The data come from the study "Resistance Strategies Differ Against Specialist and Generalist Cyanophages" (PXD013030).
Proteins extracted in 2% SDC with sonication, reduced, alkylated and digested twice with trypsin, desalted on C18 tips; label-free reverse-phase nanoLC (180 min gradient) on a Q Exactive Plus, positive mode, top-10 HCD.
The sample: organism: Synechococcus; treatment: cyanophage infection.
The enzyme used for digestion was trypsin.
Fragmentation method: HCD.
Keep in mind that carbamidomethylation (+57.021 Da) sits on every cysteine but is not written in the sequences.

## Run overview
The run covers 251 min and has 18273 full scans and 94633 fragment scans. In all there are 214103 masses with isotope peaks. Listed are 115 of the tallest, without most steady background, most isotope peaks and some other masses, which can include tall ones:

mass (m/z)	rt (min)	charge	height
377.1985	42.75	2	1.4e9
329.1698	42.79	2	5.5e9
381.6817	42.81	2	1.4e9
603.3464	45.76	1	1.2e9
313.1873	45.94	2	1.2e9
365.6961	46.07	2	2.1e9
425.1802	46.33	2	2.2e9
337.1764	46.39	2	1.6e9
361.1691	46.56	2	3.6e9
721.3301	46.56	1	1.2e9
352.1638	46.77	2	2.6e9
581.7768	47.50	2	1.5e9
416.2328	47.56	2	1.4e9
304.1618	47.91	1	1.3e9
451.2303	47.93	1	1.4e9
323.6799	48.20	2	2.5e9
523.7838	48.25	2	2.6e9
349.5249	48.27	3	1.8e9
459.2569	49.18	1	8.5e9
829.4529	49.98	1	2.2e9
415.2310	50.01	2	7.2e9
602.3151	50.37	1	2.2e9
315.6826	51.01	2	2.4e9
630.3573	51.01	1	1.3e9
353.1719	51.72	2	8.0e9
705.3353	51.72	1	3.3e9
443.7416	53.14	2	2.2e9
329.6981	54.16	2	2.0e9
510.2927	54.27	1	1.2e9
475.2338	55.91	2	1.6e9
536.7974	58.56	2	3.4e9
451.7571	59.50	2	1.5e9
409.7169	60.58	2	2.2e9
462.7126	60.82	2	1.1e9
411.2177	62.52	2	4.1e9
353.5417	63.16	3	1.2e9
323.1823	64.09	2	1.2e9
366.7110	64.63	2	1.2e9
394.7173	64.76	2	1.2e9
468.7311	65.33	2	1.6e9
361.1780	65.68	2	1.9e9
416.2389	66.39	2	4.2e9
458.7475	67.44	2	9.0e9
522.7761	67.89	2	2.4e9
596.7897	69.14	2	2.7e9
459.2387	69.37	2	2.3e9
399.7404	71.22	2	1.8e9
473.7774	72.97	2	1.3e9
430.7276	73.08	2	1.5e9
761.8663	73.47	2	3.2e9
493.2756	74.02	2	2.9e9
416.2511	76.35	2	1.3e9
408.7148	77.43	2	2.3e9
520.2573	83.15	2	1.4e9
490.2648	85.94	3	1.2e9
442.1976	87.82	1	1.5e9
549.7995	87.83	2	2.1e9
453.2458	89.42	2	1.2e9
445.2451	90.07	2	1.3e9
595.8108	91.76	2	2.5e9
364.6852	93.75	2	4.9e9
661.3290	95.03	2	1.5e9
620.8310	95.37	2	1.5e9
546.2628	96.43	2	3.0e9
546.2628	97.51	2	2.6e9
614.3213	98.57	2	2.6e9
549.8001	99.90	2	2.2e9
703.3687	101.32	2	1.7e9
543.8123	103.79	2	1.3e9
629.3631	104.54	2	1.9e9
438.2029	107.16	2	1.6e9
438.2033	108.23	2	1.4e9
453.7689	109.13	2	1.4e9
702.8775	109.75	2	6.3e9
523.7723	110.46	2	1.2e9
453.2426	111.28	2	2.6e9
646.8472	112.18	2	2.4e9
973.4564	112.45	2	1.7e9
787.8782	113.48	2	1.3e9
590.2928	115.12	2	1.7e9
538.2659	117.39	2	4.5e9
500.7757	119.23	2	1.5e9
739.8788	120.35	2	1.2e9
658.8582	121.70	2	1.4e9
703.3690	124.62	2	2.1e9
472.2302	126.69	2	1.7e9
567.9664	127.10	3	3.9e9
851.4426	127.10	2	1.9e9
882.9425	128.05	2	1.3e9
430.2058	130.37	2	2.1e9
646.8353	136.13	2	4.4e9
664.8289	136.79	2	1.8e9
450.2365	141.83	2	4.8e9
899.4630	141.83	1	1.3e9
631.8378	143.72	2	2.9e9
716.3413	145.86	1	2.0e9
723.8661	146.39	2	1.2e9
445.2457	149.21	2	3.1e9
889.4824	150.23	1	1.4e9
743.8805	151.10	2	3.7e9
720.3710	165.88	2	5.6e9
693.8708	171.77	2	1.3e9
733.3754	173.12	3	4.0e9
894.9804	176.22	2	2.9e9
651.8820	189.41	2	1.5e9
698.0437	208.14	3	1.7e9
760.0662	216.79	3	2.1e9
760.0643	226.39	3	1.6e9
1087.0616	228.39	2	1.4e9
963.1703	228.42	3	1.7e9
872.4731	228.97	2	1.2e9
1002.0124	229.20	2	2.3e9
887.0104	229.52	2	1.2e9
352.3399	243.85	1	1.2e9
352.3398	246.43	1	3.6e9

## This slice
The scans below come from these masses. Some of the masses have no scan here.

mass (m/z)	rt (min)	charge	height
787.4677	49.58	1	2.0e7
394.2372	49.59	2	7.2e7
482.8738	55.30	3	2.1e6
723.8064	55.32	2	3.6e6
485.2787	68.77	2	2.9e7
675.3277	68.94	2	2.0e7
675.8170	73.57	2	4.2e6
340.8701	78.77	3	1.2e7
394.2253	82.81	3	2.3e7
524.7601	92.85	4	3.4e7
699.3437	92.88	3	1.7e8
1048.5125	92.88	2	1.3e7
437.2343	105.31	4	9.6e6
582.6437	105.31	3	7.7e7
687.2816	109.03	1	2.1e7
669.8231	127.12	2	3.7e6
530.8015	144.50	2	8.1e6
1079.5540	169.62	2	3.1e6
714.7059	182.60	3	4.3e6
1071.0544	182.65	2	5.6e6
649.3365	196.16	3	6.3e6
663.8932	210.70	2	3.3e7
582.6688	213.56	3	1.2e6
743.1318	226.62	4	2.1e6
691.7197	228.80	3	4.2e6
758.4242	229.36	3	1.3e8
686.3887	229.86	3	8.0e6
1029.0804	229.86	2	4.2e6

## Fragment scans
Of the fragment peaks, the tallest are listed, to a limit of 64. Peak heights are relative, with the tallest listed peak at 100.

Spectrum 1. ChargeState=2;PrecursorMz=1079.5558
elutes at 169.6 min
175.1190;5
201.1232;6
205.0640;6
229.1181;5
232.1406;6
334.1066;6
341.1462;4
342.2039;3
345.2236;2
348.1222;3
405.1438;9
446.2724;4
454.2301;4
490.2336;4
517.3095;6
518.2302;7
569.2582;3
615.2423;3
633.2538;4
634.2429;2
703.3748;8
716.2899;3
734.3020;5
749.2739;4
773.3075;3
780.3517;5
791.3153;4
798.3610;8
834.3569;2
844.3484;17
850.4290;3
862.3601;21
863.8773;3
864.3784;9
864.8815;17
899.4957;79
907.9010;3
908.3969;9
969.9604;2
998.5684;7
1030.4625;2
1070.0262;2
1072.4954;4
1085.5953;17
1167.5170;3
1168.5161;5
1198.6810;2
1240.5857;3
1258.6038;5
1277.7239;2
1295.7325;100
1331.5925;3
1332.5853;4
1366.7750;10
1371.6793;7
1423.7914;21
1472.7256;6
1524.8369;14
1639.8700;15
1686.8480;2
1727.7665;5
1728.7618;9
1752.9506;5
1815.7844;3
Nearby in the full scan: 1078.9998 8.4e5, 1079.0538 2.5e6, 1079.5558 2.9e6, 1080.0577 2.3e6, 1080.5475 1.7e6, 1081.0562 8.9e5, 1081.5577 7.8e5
Peak assignments:
m/z 175.1190: y1
m/z 201.1232: IS internal
m/z 205.0640: b2
m/z 232.1406: y2
m/z 334.1066: b3
m/z 345.2236: y3
m/z 446.2724: y4
m/z 454.2301: b5-CH4SO
m/z 490.2336: a5
m/z 517.3095: y5
m/z 518.2302: b5
m/z 569.2582: b6-CH4SO
m/z 615.2423: b6-H2O
m/z 633.2538: b6
m/z 703.3748: y7
m/z 716.2899: b7-H2O
m/z 734.3020: b7
m/z 773.3075: b8-H2O
m/z 798.3610: b9-CH4SO
m/z 844.3484: b9-H2O
m/z 862.3601: b9
m/z 899.4957: y9
m/z 998.5684: y10
m/z 1072.4954: b11
m/z 1085.5953: y11
m/z 1198.6810: y12
m/z 1240.5857: b13-H2O
m/z 1258.6038: b13
m/z 1277.7239: y13-H2O
m/z 1295.7325: y13
m/z 1366.7750: y14
m/z 1423.7914: y15
m/z 1524.8369: y16
m/z 1639.8700: y17
Likeliest peptide: GM(ox)EIADTGAPISVPVGEATLGR via the M+1 peak
P(correct): 0.70
Other contenders: GM(ox)EAIDTGAPISVPVGEATLGR via the M+1 peak 0.25

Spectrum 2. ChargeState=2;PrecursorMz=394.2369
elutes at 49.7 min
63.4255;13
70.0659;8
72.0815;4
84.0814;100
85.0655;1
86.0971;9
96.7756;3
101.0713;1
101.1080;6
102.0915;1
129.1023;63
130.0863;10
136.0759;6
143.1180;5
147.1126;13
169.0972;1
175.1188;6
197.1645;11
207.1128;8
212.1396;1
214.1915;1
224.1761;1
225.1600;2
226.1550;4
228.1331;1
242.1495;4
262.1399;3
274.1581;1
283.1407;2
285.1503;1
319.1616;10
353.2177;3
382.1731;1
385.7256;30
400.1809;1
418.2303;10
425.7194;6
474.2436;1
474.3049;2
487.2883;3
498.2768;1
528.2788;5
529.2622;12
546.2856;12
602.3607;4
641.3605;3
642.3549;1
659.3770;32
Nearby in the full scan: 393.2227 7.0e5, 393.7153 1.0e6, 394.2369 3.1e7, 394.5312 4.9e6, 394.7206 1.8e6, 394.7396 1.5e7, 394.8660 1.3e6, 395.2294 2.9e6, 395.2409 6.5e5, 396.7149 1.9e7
Peak assignments:
m/z 72.0815: immonium V
m/z 84.0814: immonium K-NH3
m/z 86.0971: immonium L/I
m/z 101.0713: immonium Q
m/z 101.1080: a1
m/z 129.1023: y1-H2O
m/z 130.0863: y1-NH3
m/z 147.1126: y1
m/z 214.1915: a2
m/z 224.1761: b2-H2O
m/z 225.1600: b2-NH3
m/z 226.1550: b4-H2O^2
m/z 262.1399: y2
m/z 319.1616: y3
m/z 353.2177: b3-NH3
m/z 385.7256: parent-NH3^2
m/z 400.1809: QVGD internal
m/z 418.2303: y4
m/z 528.2788: y5-H2O
m/z 529.2622: y5-NH3
m/z 546.2856: y5
m/z 641.3605: b6
m/z 642.3549: y6-NH3
m/z 659.3770: y6
Likeliest peptide: KIQVGDK
P(correct): 0.99

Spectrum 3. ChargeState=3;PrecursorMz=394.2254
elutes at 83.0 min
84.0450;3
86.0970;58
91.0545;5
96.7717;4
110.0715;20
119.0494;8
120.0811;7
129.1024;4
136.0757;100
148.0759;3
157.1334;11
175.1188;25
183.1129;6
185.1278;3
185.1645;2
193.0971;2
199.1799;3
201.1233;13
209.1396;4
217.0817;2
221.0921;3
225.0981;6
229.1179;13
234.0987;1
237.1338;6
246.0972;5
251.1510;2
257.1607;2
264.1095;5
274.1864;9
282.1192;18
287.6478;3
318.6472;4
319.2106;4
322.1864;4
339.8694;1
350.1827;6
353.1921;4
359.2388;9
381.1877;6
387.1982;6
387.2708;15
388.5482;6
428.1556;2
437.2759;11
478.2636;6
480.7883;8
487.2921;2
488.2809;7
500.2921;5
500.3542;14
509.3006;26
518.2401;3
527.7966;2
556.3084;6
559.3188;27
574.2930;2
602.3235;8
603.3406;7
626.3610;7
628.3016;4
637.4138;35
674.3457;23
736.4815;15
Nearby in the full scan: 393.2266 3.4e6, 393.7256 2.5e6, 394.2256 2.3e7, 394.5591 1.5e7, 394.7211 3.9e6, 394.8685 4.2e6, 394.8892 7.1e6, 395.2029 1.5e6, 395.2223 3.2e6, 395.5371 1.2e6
Peak assignments:
m/z 86.0970: immonium L/I
m/z 110.0715: immonium H
m/z 136.0757: immonium Y
m/z 175.1188: y1
m/z 193.0971: a2
m/z 209.1396: HV-CO internal
m/z 221.0921: b2
m/z 225.0981: SH internal
m/z 237.1338: HV internal
m/z 251.1510: HL internal
m/z 257.1607: y2-NH3
m/z 264.1095: GSH-H2O internal
m/z 274.1864: y2
m/z 282.1192: GSH internal
m/z 319.2106: y5^2
m/z 339.8694: y9^3
m/z 381.1877: GSHV internal
m/z 387.2708: y3
m/z 388.5482: parent-NH3^3
m/z 437.2759: y7^2
m/z 480.7883: y8^2
m/z 500.2921: y9-H2O^2
m/z 500.3542: y4
m/z 509.3006: y9^2
m/z 637.4138: y5
m/z 736.4815: y6
Likeliest peptide: YGSHVHLIVR
P(correct): 0.99

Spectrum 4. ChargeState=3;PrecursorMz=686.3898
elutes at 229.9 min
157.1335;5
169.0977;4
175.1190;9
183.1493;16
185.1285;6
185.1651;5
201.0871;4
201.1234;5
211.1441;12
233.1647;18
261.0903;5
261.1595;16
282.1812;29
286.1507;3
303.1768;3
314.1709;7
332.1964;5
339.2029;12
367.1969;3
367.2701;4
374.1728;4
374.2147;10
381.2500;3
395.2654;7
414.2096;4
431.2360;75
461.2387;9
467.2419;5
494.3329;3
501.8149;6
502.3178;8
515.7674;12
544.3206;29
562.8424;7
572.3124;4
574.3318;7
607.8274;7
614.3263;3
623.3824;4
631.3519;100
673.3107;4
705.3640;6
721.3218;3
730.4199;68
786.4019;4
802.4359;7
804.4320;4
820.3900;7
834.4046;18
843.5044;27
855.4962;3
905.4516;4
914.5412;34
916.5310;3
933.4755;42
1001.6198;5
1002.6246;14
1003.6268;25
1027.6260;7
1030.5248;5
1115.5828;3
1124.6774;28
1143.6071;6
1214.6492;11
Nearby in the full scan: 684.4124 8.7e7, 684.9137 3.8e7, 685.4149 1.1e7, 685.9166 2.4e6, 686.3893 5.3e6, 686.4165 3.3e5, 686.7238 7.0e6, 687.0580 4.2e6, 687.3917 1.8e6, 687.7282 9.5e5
Peak assignments:
m/z 157.1335: LA-CO internal
m/z 175.1190: y1
m/z 183.1493: PI-CO internal
m/z 185.1285: LA internal
m/z 201.0871: AE internal
m/z 201.1234: SL internal
m/z 211.1441: PI internal
m/z 233.1647: a2
m/z 261.0903: ME internal
m/z 261.1595: b2
m/z 282.1812: PIA internal
m/z 286.1507: y2-NH3
m/z 303.1768: y2
m/z 314.1709: LAE internal
m/z 332.1964: b3
m/z 374.1728: ELM internal
m/z 374.2147: y3
m/z 381.2500: VPIA internal
m/z 395.2654: PIAI internal
m/z 414.2096: y4-NH3
m/z 431.2360: y4
m/z 461.2387: b4
m/z 494.3329: PIAIV internal
m/z 544.3206: y5
m/z 562.8424: y11^2
m/z 614.3263: y6-NH3
m/z 631.3519: y6
m/z 705.3640: b6
m/z 730.4199: y7
m/z 834.4046: b7
m/z 843.5044: y8
m/z 914.5412: y9
m/z 933.4755: b8
m/z 1027.6260: y10
m/z 1030.5248: b9
m/z 1124.6774: y11
m/z 1143.6071: b10
m/z 1214.6492: b11
Likeliest peptide: FLAELMEVPIAIVSLGAQR
P(correct): 0.99

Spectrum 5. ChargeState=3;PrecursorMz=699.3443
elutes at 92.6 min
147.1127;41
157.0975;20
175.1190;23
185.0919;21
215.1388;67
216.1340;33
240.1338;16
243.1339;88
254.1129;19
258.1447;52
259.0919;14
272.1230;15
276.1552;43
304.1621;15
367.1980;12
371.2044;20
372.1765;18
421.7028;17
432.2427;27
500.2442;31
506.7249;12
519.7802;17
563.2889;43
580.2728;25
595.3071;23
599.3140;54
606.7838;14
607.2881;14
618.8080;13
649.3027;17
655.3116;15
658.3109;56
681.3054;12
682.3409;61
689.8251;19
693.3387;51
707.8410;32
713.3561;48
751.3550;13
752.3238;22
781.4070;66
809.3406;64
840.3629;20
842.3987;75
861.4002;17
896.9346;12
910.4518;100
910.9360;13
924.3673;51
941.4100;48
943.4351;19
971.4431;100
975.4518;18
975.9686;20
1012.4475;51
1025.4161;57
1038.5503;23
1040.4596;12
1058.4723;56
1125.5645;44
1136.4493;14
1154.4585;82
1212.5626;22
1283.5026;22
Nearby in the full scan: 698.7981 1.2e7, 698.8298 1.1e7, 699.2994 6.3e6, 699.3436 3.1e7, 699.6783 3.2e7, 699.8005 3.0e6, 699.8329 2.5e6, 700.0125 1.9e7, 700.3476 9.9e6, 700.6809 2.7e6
Peak assignments:
m/z 147.1127: y1
m/z 157.0975: GV internal
m/z 216.1340: SK internal
m/z 258.1447: y2-H2O
m/z 259.0919: EE internal
m/z 276.1552: y2
m/z 371.2044: b3
m/z 421.7028: b7^2
m/z 432.2427: y4
m/z 500.2442: b4
m/z 519.7802: y9^2
m/z 563.2889: y10^2
m/z 595.3071: y5
m/z 599.3140: b5
m/z 618.8080: y11-H2O^2
m/z 649.3027: b11-H2O^2
m/z 658.3109: b11^2
m/z 682.3409: y6
m/z 693.3387: parent-H2O^3
m/z 707.8410: b12^2
m/z 713.3561: b6
m/z 751.3550: b13^2
m/z 781.4070: y7
m/z 842.3987: b7
m/z 861.4002: b15^2
m/z 910.4518: y8
m/z 910.9360: b16^2
m/z 971.4431: b8
m/z 975.4518: b17^2
m/z 1038.5503: y9
m/z 1040.4596: b9-H2O
m/z 1058.4723: b9
m/z 1125.5645: y10
Likeliest peptide: RVDEVNEESKEVSYGVEK
P(correct): 0.99

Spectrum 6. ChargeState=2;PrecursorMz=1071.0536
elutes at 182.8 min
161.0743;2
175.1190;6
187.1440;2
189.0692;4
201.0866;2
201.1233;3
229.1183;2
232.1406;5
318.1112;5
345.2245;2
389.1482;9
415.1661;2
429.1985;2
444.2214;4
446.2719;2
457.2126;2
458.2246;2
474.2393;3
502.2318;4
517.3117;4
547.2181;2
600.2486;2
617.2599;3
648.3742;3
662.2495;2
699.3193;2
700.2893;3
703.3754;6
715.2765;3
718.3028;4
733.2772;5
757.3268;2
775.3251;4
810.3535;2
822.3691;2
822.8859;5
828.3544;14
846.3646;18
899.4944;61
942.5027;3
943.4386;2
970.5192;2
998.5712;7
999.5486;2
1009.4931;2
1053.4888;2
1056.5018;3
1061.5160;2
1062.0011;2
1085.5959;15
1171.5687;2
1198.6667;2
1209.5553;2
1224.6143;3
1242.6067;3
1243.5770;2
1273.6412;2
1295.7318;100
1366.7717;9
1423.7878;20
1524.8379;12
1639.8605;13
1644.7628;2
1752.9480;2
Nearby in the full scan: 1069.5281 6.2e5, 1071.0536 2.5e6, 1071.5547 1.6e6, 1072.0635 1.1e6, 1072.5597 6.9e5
Peak assignments:
m/z 161.0743: a2
m/z 175.1190: y1
m/z 189.0692: b2
m/z 201.0866: EA internal
m/z 201.1233: IS internal
m/z 232.1406: y2
m/z 318.1112: b3
m/z 345.2245: y3
m/z 429.1985: EIAD internal
m/z 446.2719: y4
m/z 474.2393: a5
m/z 502.2318: b5
m/z 517.3117: y5
m/z 617.2599: b6
m/z 648.3742: y13^2
m/z 700.2893: b7-H2O
m/z 703.3754: y7
m/z 718.3028: b7
m/z 757.3268: b8-H2O
m/z 775.3251: b8
m/z 828.3544: b9-H2O
m/z 846.3646: b9
m/z 899.4944: y9
m/z 998.5712: y10
m/z 1056.5018: b11
m/z 1085.5959: y11
m/z 1198.6667: y12
m/z 1242.6067: b13
m/z 1295.7318: y13
m/z 1366.7717: y14
m/z 1423.7878: y15
m/z 1524.8379: y16
m/z 1639.8605: y17
Likeliest peptide: GMEIADTGAPISVPVGEATLGR
P(correct): 0.80
Other contenders: GMEAIDTGAPISVPVGEATLGR 0.15

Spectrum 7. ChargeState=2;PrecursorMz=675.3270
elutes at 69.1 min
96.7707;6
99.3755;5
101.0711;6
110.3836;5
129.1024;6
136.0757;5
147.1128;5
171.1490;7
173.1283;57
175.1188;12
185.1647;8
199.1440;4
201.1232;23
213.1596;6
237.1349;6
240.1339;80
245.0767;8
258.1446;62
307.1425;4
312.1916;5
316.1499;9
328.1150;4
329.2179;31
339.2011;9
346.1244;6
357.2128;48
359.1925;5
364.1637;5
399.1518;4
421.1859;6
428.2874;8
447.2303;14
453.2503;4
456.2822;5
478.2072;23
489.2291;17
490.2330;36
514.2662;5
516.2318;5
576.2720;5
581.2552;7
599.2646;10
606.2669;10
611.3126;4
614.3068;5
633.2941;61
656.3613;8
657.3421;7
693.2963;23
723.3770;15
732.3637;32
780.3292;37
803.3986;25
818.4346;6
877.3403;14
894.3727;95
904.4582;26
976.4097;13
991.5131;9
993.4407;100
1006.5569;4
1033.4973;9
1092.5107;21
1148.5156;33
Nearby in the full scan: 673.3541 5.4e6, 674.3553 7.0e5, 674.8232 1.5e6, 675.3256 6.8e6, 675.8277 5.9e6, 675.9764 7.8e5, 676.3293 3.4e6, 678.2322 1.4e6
Peak assignments:
m/z 101.0711: immonium Q
m/z 129.1024: y1-H2O
m/z 147.1128: y1
m/z 171.1490: VV-CO internal
m/z 173.1283: SL-CO internal
m/z 185.1647: LV-CO internal
m/z 199.1440: VV internal
m/z 201.1232: SL internal
m/z 213.1596: LV internal
m/z 240.1339: b3-H2O
m/z 258.1446: b3
m/z 307.1425: y2
m/z 329.2179: a4
m/z 339.2011: b4-H2O
m/z 357.2128: b4
m/z 364.1637: y3
m/z 421.1859: y4
m/z 428.2874: a5
m/z 456.2822: b5
m/z 478.2072: y5
m/z 606.2669: y6
m/z 693.2963: y7
m/z 780.3292: y8
m/z 877.3403: y9-NH3
m/z 894.3727: y9
m/z 976.4097: y10-NH3
m/z 993.4407: y10
m/z 1092.5107: y11
Likeliest peptide: GSLVVNSSQGGGCK
P(correct): 0.99

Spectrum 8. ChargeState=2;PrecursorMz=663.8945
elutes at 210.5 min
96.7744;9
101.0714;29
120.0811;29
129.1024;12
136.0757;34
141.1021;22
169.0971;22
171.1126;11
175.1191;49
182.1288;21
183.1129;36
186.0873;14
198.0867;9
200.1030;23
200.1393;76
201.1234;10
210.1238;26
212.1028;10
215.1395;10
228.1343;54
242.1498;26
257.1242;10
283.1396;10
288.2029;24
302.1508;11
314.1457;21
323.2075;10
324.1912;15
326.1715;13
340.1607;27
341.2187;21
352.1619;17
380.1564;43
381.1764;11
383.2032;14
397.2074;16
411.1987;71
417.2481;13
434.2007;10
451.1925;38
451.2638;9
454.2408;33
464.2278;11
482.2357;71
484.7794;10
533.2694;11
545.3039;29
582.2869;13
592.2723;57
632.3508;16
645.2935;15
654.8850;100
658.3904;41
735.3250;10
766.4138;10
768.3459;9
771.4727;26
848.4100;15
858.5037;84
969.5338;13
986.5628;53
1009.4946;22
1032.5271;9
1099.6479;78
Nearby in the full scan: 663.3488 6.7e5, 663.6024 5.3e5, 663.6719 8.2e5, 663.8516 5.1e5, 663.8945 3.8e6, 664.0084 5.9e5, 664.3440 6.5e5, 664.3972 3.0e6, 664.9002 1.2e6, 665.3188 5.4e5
Peak assignments: -
Likeliest peptide: unknown

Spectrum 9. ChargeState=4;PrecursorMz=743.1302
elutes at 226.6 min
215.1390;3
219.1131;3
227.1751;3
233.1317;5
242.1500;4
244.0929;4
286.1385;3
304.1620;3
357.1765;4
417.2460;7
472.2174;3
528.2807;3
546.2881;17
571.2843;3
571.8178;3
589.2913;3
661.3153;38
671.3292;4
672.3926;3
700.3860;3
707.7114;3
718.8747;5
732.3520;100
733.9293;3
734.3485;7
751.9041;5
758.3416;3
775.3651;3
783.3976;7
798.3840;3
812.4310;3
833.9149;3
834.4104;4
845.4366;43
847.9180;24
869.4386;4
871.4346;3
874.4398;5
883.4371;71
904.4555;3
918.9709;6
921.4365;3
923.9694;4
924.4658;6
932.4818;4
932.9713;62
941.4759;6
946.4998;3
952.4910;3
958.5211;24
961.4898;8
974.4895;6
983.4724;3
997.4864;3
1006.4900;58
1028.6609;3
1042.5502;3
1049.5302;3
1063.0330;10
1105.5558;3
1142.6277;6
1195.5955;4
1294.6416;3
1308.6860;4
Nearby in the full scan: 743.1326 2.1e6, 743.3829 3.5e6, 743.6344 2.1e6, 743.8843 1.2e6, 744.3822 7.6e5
Peak assignments: -
Likeliest peptide: none found

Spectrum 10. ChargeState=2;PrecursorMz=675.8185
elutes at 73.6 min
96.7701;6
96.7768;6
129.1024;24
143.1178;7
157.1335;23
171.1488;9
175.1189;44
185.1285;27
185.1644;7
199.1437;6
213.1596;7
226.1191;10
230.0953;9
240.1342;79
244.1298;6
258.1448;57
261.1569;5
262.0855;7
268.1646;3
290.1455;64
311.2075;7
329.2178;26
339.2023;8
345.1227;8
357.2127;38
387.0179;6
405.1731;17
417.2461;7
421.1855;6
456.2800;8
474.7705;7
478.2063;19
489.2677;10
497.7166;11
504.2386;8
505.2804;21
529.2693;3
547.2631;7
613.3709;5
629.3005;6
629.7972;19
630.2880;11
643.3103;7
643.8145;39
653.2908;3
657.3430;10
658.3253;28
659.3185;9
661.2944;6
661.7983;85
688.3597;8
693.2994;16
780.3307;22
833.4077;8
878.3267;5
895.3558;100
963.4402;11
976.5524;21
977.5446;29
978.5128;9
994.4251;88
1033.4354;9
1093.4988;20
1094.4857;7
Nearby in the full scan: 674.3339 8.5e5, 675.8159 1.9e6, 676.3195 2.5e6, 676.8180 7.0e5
Relative to scan 7, the neutral mass is about 0.98 Da heavier. The peaks in common include that scan's b3, b4, b5, y4, y5, y7 and y8. Moved by the same mass: scan 7's y9 to 895.3558, y10 to 994.4251, y11 to 1093.4988.
Peak assignments:
m/z 129.1024: y1-H2O
m/z 240.1342: b3-H2O
m/z 258.1448: b3
m/z 329.2178: a4
m/z 339.2023: b4-H2O
m/z 357.2127: b4
m/z 421.1855: y4
m/z 456.2800: b5
m/z 478.2063: y5
m/z 497.7166: y10^2
m/z 693.2994: y7
m/z 780.3307: y8
m/z 878.3267: y9-NH3
m/z 895.3558: y9
m/z 994.4251: y10
m/z 1093.4988: y11
Likeliest peptide: GSLVVN(deam)SSQGGGCK
P(correct): 0.99

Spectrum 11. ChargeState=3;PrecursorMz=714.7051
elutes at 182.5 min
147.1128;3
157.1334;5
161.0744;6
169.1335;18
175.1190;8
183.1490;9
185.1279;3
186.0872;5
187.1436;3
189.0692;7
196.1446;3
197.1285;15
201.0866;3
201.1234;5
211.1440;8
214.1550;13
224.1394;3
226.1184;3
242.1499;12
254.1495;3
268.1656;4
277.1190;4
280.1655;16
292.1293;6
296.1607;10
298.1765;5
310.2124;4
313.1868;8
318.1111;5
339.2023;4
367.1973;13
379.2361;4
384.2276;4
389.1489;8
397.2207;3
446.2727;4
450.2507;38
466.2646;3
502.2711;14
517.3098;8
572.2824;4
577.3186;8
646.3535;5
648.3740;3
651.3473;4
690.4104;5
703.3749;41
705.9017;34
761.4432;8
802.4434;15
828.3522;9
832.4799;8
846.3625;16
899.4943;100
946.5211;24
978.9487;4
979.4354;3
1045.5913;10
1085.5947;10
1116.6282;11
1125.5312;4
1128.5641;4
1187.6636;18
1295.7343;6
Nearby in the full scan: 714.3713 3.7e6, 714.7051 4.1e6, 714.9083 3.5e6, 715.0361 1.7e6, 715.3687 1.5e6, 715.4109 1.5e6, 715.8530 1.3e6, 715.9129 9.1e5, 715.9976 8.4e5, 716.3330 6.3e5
Peak assignments:
m/z 157.1334: IA-CO internal
m/z 161.0744: a2
m/z 169.1335: VP-CO internal
m/z 175.1190: y1
m/z 183.1490: PI-CO internal
m/z 185.1279: IA internal
m/z 189.0692: b2
m/z 197.1285: VP internal
m/z 201.0866: EA internal
m/z 201.1234: IS internal
m/z 211.1440: PI internal
m/z 226.1184: GAP internal
m/z 254.1495: PVG internal
m/z 280.1655: PIS-H2O internal
m/z 298.1765: PIS internal
m/z 318.1111: b3
m/z 339.2023: GAPI internal
m/z 446.2727: y4
m/z 450.2507: y9^2
m/z 517.3098: y5
m/z 646.3535: y6
m/z 648.3740: y13^2
m/z 703.3749: y7
m/z 802.4434: y8
m/z 828.3522: b9-H2O
m/z 846.3625: b9
m/z 899.4943: y9
m/z 1085.5947: y11
m/z 1125.5312: b12-H2O
m/z 1295.7343: y13
Likeliest peptide: GMEIADTGAPISVPVGEATLGR via the M+1 peak
P(correct): 0.98

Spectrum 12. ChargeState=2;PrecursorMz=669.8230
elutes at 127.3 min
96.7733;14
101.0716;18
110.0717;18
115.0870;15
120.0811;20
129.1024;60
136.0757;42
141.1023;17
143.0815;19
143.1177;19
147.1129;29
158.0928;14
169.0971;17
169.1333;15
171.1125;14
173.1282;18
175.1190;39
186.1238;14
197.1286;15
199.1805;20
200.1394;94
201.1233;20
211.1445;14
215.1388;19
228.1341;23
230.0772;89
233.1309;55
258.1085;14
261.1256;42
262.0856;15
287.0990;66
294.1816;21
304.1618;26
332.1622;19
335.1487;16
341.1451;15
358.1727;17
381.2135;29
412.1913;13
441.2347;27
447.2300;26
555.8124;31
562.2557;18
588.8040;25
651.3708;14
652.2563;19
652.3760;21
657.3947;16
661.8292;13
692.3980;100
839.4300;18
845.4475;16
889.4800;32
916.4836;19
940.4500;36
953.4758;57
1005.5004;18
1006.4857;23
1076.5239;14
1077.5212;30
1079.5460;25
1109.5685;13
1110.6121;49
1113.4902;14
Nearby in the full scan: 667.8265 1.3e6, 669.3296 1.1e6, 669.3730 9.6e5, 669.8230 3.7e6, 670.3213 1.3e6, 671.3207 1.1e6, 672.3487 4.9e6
Peak assignments:
m/z 120.0811: immonium F
m/z 129.1024: y1-H2O
m/z 147.1129: y1
m/z 230.0772: b2
m/z 287.0990: b3
m/z 294.1816: y2
m/z 381.2135: y3
m/z 692.3980: y6
m/z 839.4300: y7
m/z 889.4800: y8-CH4SO
m/z 953.4758: y8
m/z 1109.5685: y10
Likeliest peptide: NDGVNM(ox)PTLSFK
P(correct): 0.99

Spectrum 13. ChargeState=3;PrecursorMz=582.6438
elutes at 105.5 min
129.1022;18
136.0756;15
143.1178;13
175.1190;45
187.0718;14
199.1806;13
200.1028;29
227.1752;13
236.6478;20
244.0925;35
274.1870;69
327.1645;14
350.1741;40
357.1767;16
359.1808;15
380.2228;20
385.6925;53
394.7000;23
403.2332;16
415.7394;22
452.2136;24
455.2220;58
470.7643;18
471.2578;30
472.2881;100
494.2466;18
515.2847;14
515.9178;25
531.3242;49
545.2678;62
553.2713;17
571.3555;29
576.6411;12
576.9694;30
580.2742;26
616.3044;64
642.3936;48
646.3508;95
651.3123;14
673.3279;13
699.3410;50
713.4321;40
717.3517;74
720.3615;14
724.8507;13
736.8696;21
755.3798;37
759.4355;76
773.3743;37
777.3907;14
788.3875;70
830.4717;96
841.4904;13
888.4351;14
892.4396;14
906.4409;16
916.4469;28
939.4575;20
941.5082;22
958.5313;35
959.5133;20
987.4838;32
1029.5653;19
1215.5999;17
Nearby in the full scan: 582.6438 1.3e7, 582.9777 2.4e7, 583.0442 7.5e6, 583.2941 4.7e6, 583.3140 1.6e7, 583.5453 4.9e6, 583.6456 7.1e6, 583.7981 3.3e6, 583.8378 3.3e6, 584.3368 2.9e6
Peak assignments:
m/z 175.1190: y1
m/z 187.0718: DA internal
m/z 200.1028: AQ internal
m/z 274.1870: y2
m/z 350.1741: b7-H2O^2
m/z 359.1808: b7^2
m/z 380.2228: y6^2
m/z 385.6925: b8-H2O^2
m/z 394.7000: b8^2
m/z 403.2332: y3
m/z 415.7394: y7^2
m/z 470.7643: y8-H2O^2
m/z 471.2578: y8-NH3^2
m/z 494.2466: b10^2
m/z 515.2847: y9^2
m/z 531.3242: y4
m/z 545.2678: b5
m/z 576.6411: parent-H2O^3
m/z 576.9694: parent-NH3^3
m/z 616.3044: b6
m/z 646.3508: y5
m/z 699.3410: b7-H2O
m/z 717.3517: b7
m/z 736.8696: b14^2
m/z 759.4355: y6
m/z 788.3875: b8
m/z 830.4717: y7
m/z 916.4469: b9
m/z 941.5082: y8-NH3
m/z 958.5313: y8
m/z 987.4838: b10
m/z 1029.5653: y9
m/z 1215.5999: b12
Likeliest peptide: RSVSDATAQAIDKEVR
P(correct): 0.99

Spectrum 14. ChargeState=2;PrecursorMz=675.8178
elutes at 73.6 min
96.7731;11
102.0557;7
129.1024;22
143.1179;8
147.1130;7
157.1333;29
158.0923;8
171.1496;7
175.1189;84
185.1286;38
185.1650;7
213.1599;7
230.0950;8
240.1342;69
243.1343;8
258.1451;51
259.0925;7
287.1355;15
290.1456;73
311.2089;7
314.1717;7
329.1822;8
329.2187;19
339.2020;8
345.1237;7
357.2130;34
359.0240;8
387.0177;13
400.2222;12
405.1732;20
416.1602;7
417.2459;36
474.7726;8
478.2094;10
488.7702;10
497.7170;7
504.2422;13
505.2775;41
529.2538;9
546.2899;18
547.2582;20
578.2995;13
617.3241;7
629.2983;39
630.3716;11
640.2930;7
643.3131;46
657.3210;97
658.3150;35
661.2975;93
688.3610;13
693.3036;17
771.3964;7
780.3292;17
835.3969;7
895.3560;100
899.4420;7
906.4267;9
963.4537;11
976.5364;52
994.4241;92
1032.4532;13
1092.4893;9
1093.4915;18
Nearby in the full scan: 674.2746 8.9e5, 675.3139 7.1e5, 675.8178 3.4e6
The same precursor as scan 10 and at about the same time. Recurring here: that scan's b4, y5, y7, y8, y9, y10, y10^2 and y11.
Peak assignments:
m/z 129.1024: y1-H2O
m/z 147.1130: y1
m/z 240.1342: b3-H2O
m/z 258.1451: b3
m/z 314.1717: VVN(deam) internal
m/z 329.2187: a4
m/z 339.2020: b4-H2O
m/z 357.2130: b4
m/z 478.2094: y5
m/z 497.7170: y10^2
m/z 547.2582: y11^2
m/z 693.3036: y7
m/z 780.3292: y8
m/z 895.3560: y9
m/z 994.4241: y10
m/z 1093.4915: y11
Likeliest peptide: GSLVVN(deam)SSQGGGCK
P(correct): 0.99

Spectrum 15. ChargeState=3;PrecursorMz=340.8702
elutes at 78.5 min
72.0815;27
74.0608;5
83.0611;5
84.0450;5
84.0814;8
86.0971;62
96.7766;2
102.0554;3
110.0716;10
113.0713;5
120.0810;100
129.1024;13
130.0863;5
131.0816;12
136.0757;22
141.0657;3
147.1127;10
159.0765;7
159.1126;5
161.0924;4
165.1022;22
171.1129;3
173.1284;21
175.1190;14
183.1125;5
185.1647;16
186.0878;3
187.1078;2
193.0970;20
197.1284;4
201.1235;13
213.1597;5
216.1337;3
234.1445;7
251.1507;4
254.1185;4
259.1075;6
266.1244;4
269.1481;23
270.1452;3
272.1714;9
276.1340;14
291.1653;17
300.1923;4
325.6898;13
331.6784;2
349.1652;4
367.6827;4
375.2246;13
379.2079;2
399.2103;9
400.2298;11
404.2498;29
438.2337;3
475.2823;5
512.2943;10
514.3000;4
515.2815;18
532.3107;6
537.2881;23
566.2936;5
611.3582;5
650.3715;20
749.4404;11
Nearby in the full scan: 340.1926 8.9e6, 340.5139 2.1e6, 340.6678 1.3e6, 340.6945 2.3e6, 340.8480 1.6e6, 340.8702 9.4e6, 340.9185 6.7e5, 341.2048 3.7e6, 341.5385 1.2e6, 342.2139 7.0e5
Peak assignments:
m/z 72.0815: immonium V
m/z 84.0450: immonium Q-NH3
m/z 86.0971: immonium L/I
m/z 110.0716: immonium H
m/z 131.0816: a2
m/z 141.0657: b2-H2O
m/z 159.0765: b2
m/z 175.1190: y1
m/z 269.1481: y4^2
m/z 272.1714: y2
m/z 300.1923: SIV internal
m/z 325.6898: y5^2
m/z 379.2079: LHQ internal
m/z 400.2298: y3
m/z 475.2823: y8^2
m/z 537.2881: y4
m/z 650.3715: y5
Likeliest peptide: ASIVLHQPR
P(correct): 0.99

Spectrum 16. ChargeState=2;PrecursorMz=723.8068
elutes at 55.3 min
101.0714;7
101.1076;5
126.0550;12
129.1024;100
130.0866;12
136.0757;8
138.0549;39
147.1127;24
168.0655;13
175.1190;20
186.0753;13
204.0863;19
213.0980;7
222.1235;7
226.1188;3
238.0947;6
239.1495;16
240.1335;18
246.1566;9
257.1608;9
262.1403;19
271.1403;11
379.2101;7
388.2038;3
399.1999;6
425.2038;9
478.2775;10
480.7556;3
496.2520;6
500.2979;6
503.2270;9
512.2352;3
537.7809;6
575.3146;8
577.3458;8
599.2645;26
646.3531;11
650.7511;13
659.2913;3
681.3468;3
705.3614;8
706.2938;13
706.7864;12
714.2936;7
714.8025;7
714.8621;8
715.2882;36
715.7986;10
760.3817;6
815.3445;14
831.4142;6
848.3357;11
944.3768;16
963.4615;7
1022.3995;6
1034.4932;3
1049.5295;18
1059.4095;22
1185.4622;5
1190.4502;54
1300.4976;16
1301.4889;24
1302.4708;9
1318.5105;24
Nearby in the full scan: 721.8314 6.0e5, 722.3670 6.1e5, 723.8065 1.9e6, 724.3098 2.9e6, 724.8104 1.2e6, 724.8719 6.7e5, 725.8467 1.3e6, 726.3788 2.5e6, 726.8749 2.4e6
Peak assignments:
m/z 101.0714: immonium Q
m/z 101.1076: a1
m/z 129.1024: y1-H2O
m/z 130.0866: y1-NH3
m/z 136.0757: immonium Y
m/z 147.1127: y1
m/z 239.1495: b2-H2O
m/z 240.1335: b2-NH3
m/z 257.1608: b2
m/z 262.1403: y2
m/z 388.2038: b3
m/z 425.2038: y3
m/z 503.2270: b4
m/z 512.2352: y4
m/z 599.2645: y5
m/z 650.7511: b11^2
m/z 714.2936: y6
m/z 714.8025: parent-H2O^2
m/z 715.2882: parent-NH3^2
m/z 815.3445: y7
m/z 848.3357: b7
m/z 944.3768: y8
m/z 1022.3995: b9
m/z 1059.4095: y9
m/z 1185.4622: b10
m/z 1190.4502: y10
m/z 1300.4976: b11
m/z 1301.4889: y11-NH3
m/z 1318.5105: y11
Likeliest peptide: KQMDETDSSYDK
P(correct): 0.99

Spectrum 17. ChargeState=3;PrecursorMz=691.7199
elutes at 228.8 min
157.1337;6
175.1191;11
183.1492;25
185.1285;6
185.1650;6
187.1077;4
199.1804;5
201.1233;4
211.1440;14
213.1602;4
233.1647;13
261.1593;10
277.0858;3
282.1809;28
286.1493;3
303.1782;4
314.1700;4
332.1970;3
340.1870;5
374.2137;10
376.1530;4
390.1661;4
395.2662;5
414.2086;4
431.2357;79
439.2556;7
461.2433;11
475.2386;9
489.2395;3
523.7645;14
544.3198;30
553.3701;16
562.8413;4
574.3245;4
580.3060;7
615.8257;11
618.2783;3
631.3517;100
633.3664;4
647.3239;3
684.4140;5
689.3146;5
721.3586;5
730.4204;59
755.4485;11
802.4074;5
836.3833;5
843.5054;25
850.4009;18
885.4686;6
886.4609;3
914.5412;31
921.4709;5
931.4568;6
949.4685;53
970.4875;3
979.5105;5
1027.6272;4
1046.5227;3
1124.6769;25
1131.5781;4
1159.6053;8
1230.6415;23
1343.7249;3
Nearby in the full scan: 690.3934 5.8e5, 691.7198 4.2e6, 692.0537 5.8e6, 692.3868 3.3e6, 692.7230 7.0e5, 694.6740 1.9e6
Compared with scan 4, the neutral mass is about 15.99 Da heavier. The peaks in common include scan 4's y5, y6, y7, y8, y9, y10, y11 and y11^2. Shifted by that mass: that scan's b6 to 721.3586, b7 to 850.4009, b8 to 949.4685, b9 to 1046.5227, b10 to 1159.6053.
Peak assignments:
m/z 157.1337: LA-CO internal
m/z 175.1191: y1
m/z 183.1492: PI-CO internal
m/z 185.1285: LA internal
m/z 185.1650: IV-CO internal
m/z 187.1077: VS internal
m/z 201.1233: SL internal
m/z 211.1440: PI internal
m/z 213.1602: IV internal
m/z 233.1647: a2
m/z 261.1593: b2
m/z 277.0858: M(ox)E internal
m/z 282.1809: PIA internal
m/z 286.1493: y2-NH3
m/z 303.1782: y2
m/z 314.1700: LAE internal
m/z 332.1970: b3
m/z 374.2137: y3
m/z 376.1530: M(ox)EV internal
m/z 390.1661: ELM(ox) internal
m/z 395.2662: PIAI internal
m/z 414.2086: y4-NH3
m/z 431.2357: y4
m/z 439.2556: EVPI internal
m/z 461.2433: b4
m/z 489.2395: LM(ox)EV internal
m/z 544.3198: y5
m/z 562.8413: y11^2
m/z 574.3245: b5
m/z 631.3517: y6
m/z 721.3586: b6
m/z 730.4204: y7
m/z 843.5054: y8
m/z 850.4009: b7
m/z 885.4686: b8-CH4SO
m/z 914.5412: y9
m/z 921.4709: a8
m/z 931.4568: b8-H2O
m/z 949.4685: b8
m/z 1027.6272: y10
m/z 1046.5227: b9
m/z 1124.6769: y11
m/z 1159.6053: b10
m/z 1230.6415: b11
m/z 1343.7249: b12
Likeliest peptide: FLAELM(ox)EVPIAIVSLGAQR
P(correct): 0.99

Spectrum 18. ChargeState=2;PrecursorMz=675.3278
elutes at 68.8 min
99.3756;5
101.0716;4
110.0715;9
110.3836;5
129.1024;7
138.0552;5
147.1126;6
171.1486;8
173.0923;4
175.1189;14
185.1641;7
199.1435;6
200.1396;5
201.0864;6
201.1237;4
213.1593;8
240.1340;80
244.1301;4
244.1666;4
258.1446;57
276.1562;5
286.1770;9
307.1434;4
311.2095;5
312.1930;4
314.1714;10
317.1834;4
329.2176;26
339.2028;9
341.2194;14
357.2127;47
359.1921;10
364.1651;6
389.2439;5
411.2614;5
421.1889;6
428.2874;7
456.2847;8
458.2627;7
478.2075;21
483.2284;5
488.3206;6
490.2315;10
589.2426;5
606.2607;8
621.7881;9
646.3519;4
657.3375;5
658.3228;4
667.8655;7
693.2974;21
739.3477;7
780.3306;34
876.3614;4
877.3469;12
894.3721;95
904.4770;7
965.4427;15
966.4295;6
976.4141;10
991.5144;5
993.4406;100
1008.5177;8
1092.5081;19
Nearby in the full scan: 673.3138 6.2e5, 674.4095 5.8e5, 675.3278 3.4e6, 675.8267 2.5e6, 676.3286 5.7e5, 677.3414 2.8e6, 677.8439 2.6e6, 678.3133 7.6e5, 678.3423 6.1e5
Same precursor as scan 7 and at about the same time. The peaks in common include scan 7's y4, y5, y6, y7, y8, y9, y10 and y11.
Peak assignments:
m/z 101.0716: immonium Q
m/z 129.1024: y1-H2O
m/z 147.1126: y1
m/z 171.1486: VV-CO internal
m/z 185.1641: LV-CO internal
m/z 199.1435: VV internal
m/z 201.1237: SL internal
m/z 213.1593: LV internal
m/z 240.1340: b3-H2O
m/z 258.1446: b3
m/z 307.1434: y2
m/z 329.2176: a4
m/z 339.2028: b4-H2O
m/z 357.2127: b4
m/z 364.1651: y3
m/z 421.1889: y4
m/z 428.2874: a5
m/z 456.2847: b5
m/z 478.2075: y5
m/z 589.2426: y6-NH3
m/z 606.2607: y6
m/z 693.2974: y7
m/z 780.3306: y8
m/z 876.3614: y9-H2O
m/z 877.3469: y9-NH3
m/z 894.3721: y9
m/z 976.4141: y10-NH3
m/z 993.4406: y10
m/z 1092.5081: y11
Likeliest peptide: GSLVVNSSQGGGCK
P(correct): 0.99

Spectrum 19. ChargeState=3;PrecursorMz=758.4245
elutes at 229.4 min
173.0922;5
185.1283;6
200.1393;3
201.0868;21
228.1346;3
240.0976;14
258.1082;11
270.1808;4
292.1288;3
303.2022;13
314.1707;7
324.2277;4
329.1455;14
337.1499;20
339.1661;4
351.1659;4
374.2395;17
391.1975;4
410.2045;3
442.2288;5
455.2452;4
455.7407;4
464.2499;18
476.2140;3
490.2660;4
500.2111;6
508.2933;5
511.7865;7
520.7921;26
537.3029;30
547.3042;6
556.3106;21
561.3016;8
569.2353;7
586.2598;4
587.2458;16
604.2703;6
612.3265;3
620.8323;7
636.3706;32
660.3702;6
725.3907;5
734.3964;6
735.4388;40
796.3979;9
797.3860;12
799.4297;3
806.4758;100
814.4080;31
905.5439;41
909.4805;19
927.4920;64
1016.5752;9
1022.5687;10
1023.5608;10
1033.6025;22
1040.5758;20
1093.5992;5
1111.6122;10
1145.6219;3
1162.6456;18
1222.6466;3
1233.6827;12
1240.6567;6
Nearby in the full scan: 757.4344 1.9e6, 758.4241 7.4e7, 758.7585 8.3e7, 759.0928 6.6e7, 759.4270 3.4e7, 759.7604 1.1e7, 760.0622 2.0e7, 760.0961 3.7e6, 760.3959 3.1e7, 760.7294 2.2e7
Peak assignments:
m/z 173.0922: AE-CO internal
m/z 185.1283: LA internal
m/z 200.1393: QV-CO internal
m/z 201.0868: AE internal
m/z 228.1346: QV internal
m/z 240.0976: EQ-H2O internal
m/z 258.1082: EQ internal
m/z 270.1808: VAV internal
m/z 292.1288: YAG internal
m/z 303.2022: y3
m/z 314.1707: LAE internal
m/z 324.2277: PLI internal
m/z 329.1455: AEQ internal
m/z 374.2395: y4
m/z 391.1975: VYAG internal
m/z 442.2288: LAEQ internal
m/z 476.2140: P(ox)QFS internal
m/z 500.2111: b4-NH3
m/z 537.3029: y5
m/z 586.2598: b5-H2O
m/z 587.2458: b5-NH3
m/z 604.2703: b5
m/z 636.3706: y6
m/z 735.4388: y7
m/z 796.3979: b7-H2O
m/z 797.3860: b7-NH3
m/z 806.4758: y8
m/z 814.4080: b7
m/z 905.5439: y9
m/z 909.4805: b8-H2O
m/z 927.4920: b8
m/z 1016.5752: y19^2
m/z 1022.5687: b9-H2O
m/z 1033.6025: y10
m/z 1040.5758: b9
m/z 1093.5992: b10-H2O
m/z 1111.6122: b10
m/z 1145.6219: y11-NH3
m/z 1162.6456: y11
m/z 1222.6466: b11-H2O
m/z 1233.6827: y12
m/z 1240.6567: b11
Likeliest peptide: QP(ox)QFSPLILAEQVAVVYAGVK
P(correct): 0.40
Other contenders: none of these 0.60

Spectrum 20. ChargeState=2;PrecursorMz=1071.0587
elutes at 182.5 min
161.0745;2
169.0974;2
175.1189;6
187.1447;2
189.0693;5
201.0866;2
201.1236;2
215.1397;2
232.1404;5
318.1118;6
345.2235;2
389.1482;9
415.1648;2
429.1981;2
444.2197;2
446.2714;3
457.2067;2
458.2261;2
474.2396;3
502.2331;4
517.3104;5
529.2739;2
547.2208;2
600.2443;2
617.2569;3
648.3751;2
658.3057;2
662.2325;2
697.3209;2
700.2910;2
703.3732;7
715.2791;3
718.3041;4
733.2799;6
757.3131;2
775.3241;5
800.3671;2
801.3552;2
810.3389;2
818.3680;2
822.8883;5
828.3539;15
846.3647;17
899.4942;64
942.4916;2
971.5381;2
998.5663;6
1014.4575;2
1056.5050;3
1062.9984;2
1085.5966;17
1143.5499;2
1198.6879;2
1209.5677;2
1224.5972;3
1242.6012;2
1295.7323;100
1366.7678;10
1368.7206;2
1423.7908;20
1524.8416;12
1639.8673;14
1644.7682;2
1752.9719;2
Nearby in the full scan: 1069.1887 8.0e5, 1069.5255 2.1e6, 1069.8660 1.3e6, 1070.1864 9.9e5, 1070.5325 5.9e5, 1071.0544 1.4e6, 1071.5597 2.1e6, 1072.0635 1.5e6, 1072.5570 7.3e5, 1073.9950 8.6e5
Peak assignments:
m/z 161.0745: a2
m/z 169.0974: AP internal
m/z 175.1189: y1
m/z 187.1447: TL-CO internal
m/z 189.0693: b2
m/z 201.0866: EA internal
m/z 201.1236: IS internal
m/z 215.1397: TL internal
m/z 232.1404: y2
m/z 318.1118: b3
m/z 345.2235: y3
m/z 429.1981: EIAD internal
m/z 446.2714: y4
m/z 474.2396: a5
m/z 502.2331: b5
m/z 517.3104: y5
m/z 617.2569: b6
m/z 648.3751: y13^2
m/z 700.2910: b7-H2O
m/z 703.3732: y7
m/z 718.3041: b7
m/z 757.3131: b8-H2O
m/z 775.3241: b8
m/z 818.3680: a9
m/z 828.3539: b9-H2O
m/z 846.3647: b9
m/z 899.4942: y9
m/z 998.5663: y10
m/z 1056.5050: b11
m/z 1085.5966: y11
m/z 1198.6879: y12
m/z 1224.5972: b13-H2O
m/z 1242.6012: b13
m/z 1295.7323: y13
m/z 1366.7678: y14
m/z 1423.7908: y15
m/z 1524.8416: y16
m/z 1639.8673: y17
Likeliest peptide: GMEIADTGAPISVPVGEATLGR
P(correct): 0.85
Other contenders: none of these 0.15

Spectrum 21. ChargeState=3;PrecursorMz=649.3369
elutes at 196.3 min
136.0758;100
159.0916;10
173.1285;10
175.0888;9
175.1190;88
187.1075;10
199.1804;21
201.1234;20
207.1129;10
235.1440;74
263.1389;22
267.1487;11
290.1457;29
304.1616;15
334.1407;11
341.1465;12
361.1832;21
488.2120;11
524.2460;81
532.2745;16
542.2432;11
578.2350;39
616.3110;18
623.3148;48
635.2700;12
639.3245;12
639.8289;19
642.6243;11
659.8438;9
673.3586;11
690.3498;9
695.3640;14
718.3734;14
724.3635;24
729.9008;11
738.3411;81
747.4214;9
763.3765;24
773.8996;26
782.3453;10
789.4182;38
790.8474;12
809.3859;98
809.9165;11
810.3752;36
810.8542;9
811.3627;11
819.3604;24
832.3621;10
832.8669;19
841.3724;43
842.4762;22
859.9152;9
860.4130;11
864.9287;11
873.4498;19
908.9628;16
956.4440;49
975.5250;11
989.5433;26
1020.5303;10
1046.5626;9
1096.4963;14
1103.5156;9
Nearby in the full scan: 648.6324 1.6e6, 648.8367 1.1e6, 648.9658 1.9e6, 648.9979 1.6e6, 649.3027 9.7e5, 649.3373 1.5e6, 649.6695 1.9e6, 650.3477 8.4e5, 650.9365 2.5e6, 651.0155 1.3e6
Peak assignments:
m/z 136.0758: immonium Y
m/z 175.1190: y1
m/z 199.1804: a2
m/z 235.1440: VY-CO internal
m/z 263.1389: VY internal
m/z 290.1457: y2
m/z 334.1407: GEF internal
m/z 341.1465: PGGE internal
m/z 361.1832: y3
m/z 488.2120: PGGEF internal
m/z 524.2460: y4
m/z 623.3148: y5
m/z 738.3411: y6
m/z 809.3859: y7
m/z 842.4762: b8
m/z 859.9152: y15^2
m/z 860.4130: y15^2 M+1
m/z 956.4440: y8
m/z 989.5433: b9
m/z 1103.5156: y9
Likeliest peptide: LLKPGGEFFFADVYADR via the M+1 peak
P(correct): 0.99

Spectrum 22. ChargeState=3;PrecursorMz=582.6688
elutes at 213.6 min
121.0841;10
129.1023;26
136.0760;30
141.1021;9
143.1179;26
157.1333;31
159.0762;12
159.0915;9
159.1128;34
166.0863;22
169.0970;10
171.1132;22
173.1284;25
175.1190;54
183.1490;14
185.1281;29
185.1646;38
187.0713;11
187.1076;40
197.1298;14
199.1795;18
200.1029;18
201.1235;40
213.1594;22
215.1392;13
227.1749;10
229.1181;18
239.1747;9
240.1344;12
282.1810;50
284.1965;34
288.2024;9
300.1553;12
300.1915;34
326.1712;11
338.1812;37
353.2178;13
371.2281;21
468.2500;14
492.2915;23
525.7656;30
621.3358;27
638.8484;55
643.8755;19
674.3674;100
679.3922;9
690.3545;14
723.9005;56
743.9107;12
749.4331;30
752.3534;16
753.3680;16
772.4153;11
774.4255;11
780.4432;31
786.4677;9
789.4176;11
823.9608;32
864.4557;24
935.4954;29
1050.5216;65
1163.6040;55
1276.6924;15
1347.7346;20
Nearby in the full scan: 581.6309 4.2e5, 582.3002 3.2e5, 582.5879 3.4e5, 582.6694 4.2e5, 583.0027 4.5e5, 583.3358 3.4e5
Peak assignments:
m/z 143.1179: VA-CO internal
m/z 157.1333: AI-CO internal
m/z 159.0762: DA-CO internal
m/z 159.1128: a2
m/z 169.0970: b2-H2O
m/z 171.1132: VA internal
m/z 173.1284: SL-CO internal
m/z 175.1190: y1
m/z 185.1281: AI internal
m/z 185.1646: LV-CO internal
m/z 187.0713: DA internal
m/z 187.1076: b2
m/z 199.1795: IL-CO internal
m/z 201.1235: SL internal
m/z 213.1594: LV internal
m/z 227.1749: IL internal
m/z 229.1181: LD internal
m/z 282.1810: b3-H2O
m/z 284.1965: LVA internal
m/z 288.2024: y2
m/z 300.1553: LDA internal
m/z 300.1915: b3
m/z 371.2281: SLVA internal
m/z 468.2500: y8^2
m/z 492.2915: y4
m/z 525.7656: y9^2
m/z 621.3358: y5
m/z 638.8484: y11^2
m/z 674.3674: y12^2
m/z 723.9005: y13^2
m/z 749.4331: y6
m/z 780.4432: y14^2
m/z 823.9608: y15^2
m/z 864.4557: y7
m/z 935.4954: y8
m/z 1050.5216: y9
m/z 1163.6040: y10
m/z 1276.6924: y11
m/z 1347.7346: y12
Likeliest peptide: VSLVAILDADKEGFLR
P(correct): 0.99

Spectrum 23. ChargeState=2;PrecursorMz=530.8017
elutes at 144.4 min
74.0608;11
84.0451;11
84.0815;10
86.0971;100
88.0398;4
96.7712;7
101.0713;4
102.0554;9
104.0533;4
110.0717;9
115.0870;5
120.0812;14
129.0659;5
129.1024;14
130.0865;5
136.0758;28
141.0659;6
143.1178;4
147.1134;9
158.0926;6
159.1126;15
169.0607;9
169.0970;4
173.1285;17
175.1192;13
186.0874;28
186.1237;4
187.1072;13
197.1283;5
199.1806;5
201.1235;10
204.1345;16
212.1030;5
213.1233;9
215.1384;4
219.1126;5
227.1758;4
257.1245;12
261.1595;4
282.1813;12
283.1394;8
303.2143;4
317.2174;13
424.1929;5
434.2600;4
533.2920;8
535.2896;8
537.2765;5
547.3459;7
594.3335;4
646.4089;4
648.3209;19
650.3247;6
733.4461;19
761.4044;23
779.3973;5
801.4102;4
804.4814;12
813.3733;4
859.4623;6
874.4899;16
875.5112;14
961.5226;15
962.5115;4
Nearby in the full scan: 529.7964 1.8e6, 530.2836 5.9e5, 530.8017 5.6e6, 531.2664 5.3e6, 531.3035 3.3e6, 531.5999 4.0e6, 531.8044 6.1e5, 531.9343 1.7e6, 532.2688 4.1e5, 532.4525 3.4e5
Peak assignments:
m/z 84.0815: immonium K-NH3
m/z 86.0971: immonium L/I
m/z 129.1024: y1-H2O
m/z 130.0865: y1-NH3
m/z 147.1134: y1
m/z 158.0926: a2
m/z 169.0607: b2-NH3
m/z 186.0874: b2
m/z 257.1245: b3
m/z 434.2600: y4
m/z 547.3459: y5
m/z 646.4089: y6
m/z 733.4461: y7
m/z 801.4102: b9
m/z 804.4814: y8
m/z 875.5112: y9
Likeliest peptide: ANAASVLSSLK
P(correct): 0.99

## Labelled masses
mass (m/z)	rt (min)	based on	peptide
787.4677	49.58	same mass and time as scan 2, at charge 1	KIQVGDK
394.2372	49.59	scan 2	KIQVGDK
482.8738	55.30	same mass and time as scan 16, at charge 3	KQMDETDSSYDK
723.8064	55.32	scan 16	KQMDETDSSYDK
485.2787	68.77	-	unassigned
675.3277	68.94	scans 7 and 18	GSLVVNSSQGGGCK
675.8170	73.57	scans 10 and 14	GSLVVN(deam)SSQGGGCK
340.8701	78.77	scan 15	ASIVLHQPR
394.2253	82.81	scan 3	YGSHVHLIVR
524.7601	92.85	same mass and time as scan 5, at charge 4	RVDEVNEESKEVSYGVEK
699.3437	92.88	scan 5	RVDEVNEESKEVSYGVEK
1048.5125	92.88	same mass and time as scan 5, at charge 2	RVDEVNEESKEVSYGVEK
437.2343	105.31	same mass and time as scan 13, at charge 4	RSVSDATAQAIDKEVR
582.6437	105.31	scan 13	RSVSDATAQAIDKEVR
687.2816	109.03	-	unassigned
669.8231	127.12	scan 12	NDGVNM(ox)PTLSFK
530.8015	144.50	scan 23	ANAASVLSSLK
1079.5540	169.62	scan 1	GM(ox)EIADTGAPISVPVGEATLGR via the M+1 peak (uncertain)
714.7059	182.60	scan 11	GMEIADTGAPISVPVGEATLGR via the M+1 peak
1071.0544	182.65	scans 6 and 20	GMEIADTGAPISVPVGEATLGR
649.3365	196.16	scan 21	LLKPGGEFFFADVYADR via the M+1 peak
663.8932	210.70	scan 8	unassigned
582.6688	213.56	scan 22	VSLVAILDADKEGFLR
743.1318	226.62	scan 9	unassigned
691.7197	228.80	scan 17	FLAELM(ox)EVPIAIVSLGAQR
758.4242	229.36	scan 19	QP(ox)QFSPLILAEQVAVVYAGVK (only a guess)
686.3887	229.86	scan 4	FLAELMEVPIAIVSLGAQR
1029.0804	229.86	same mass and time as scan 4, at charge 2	FLAELMEVPIAIVSLGAQR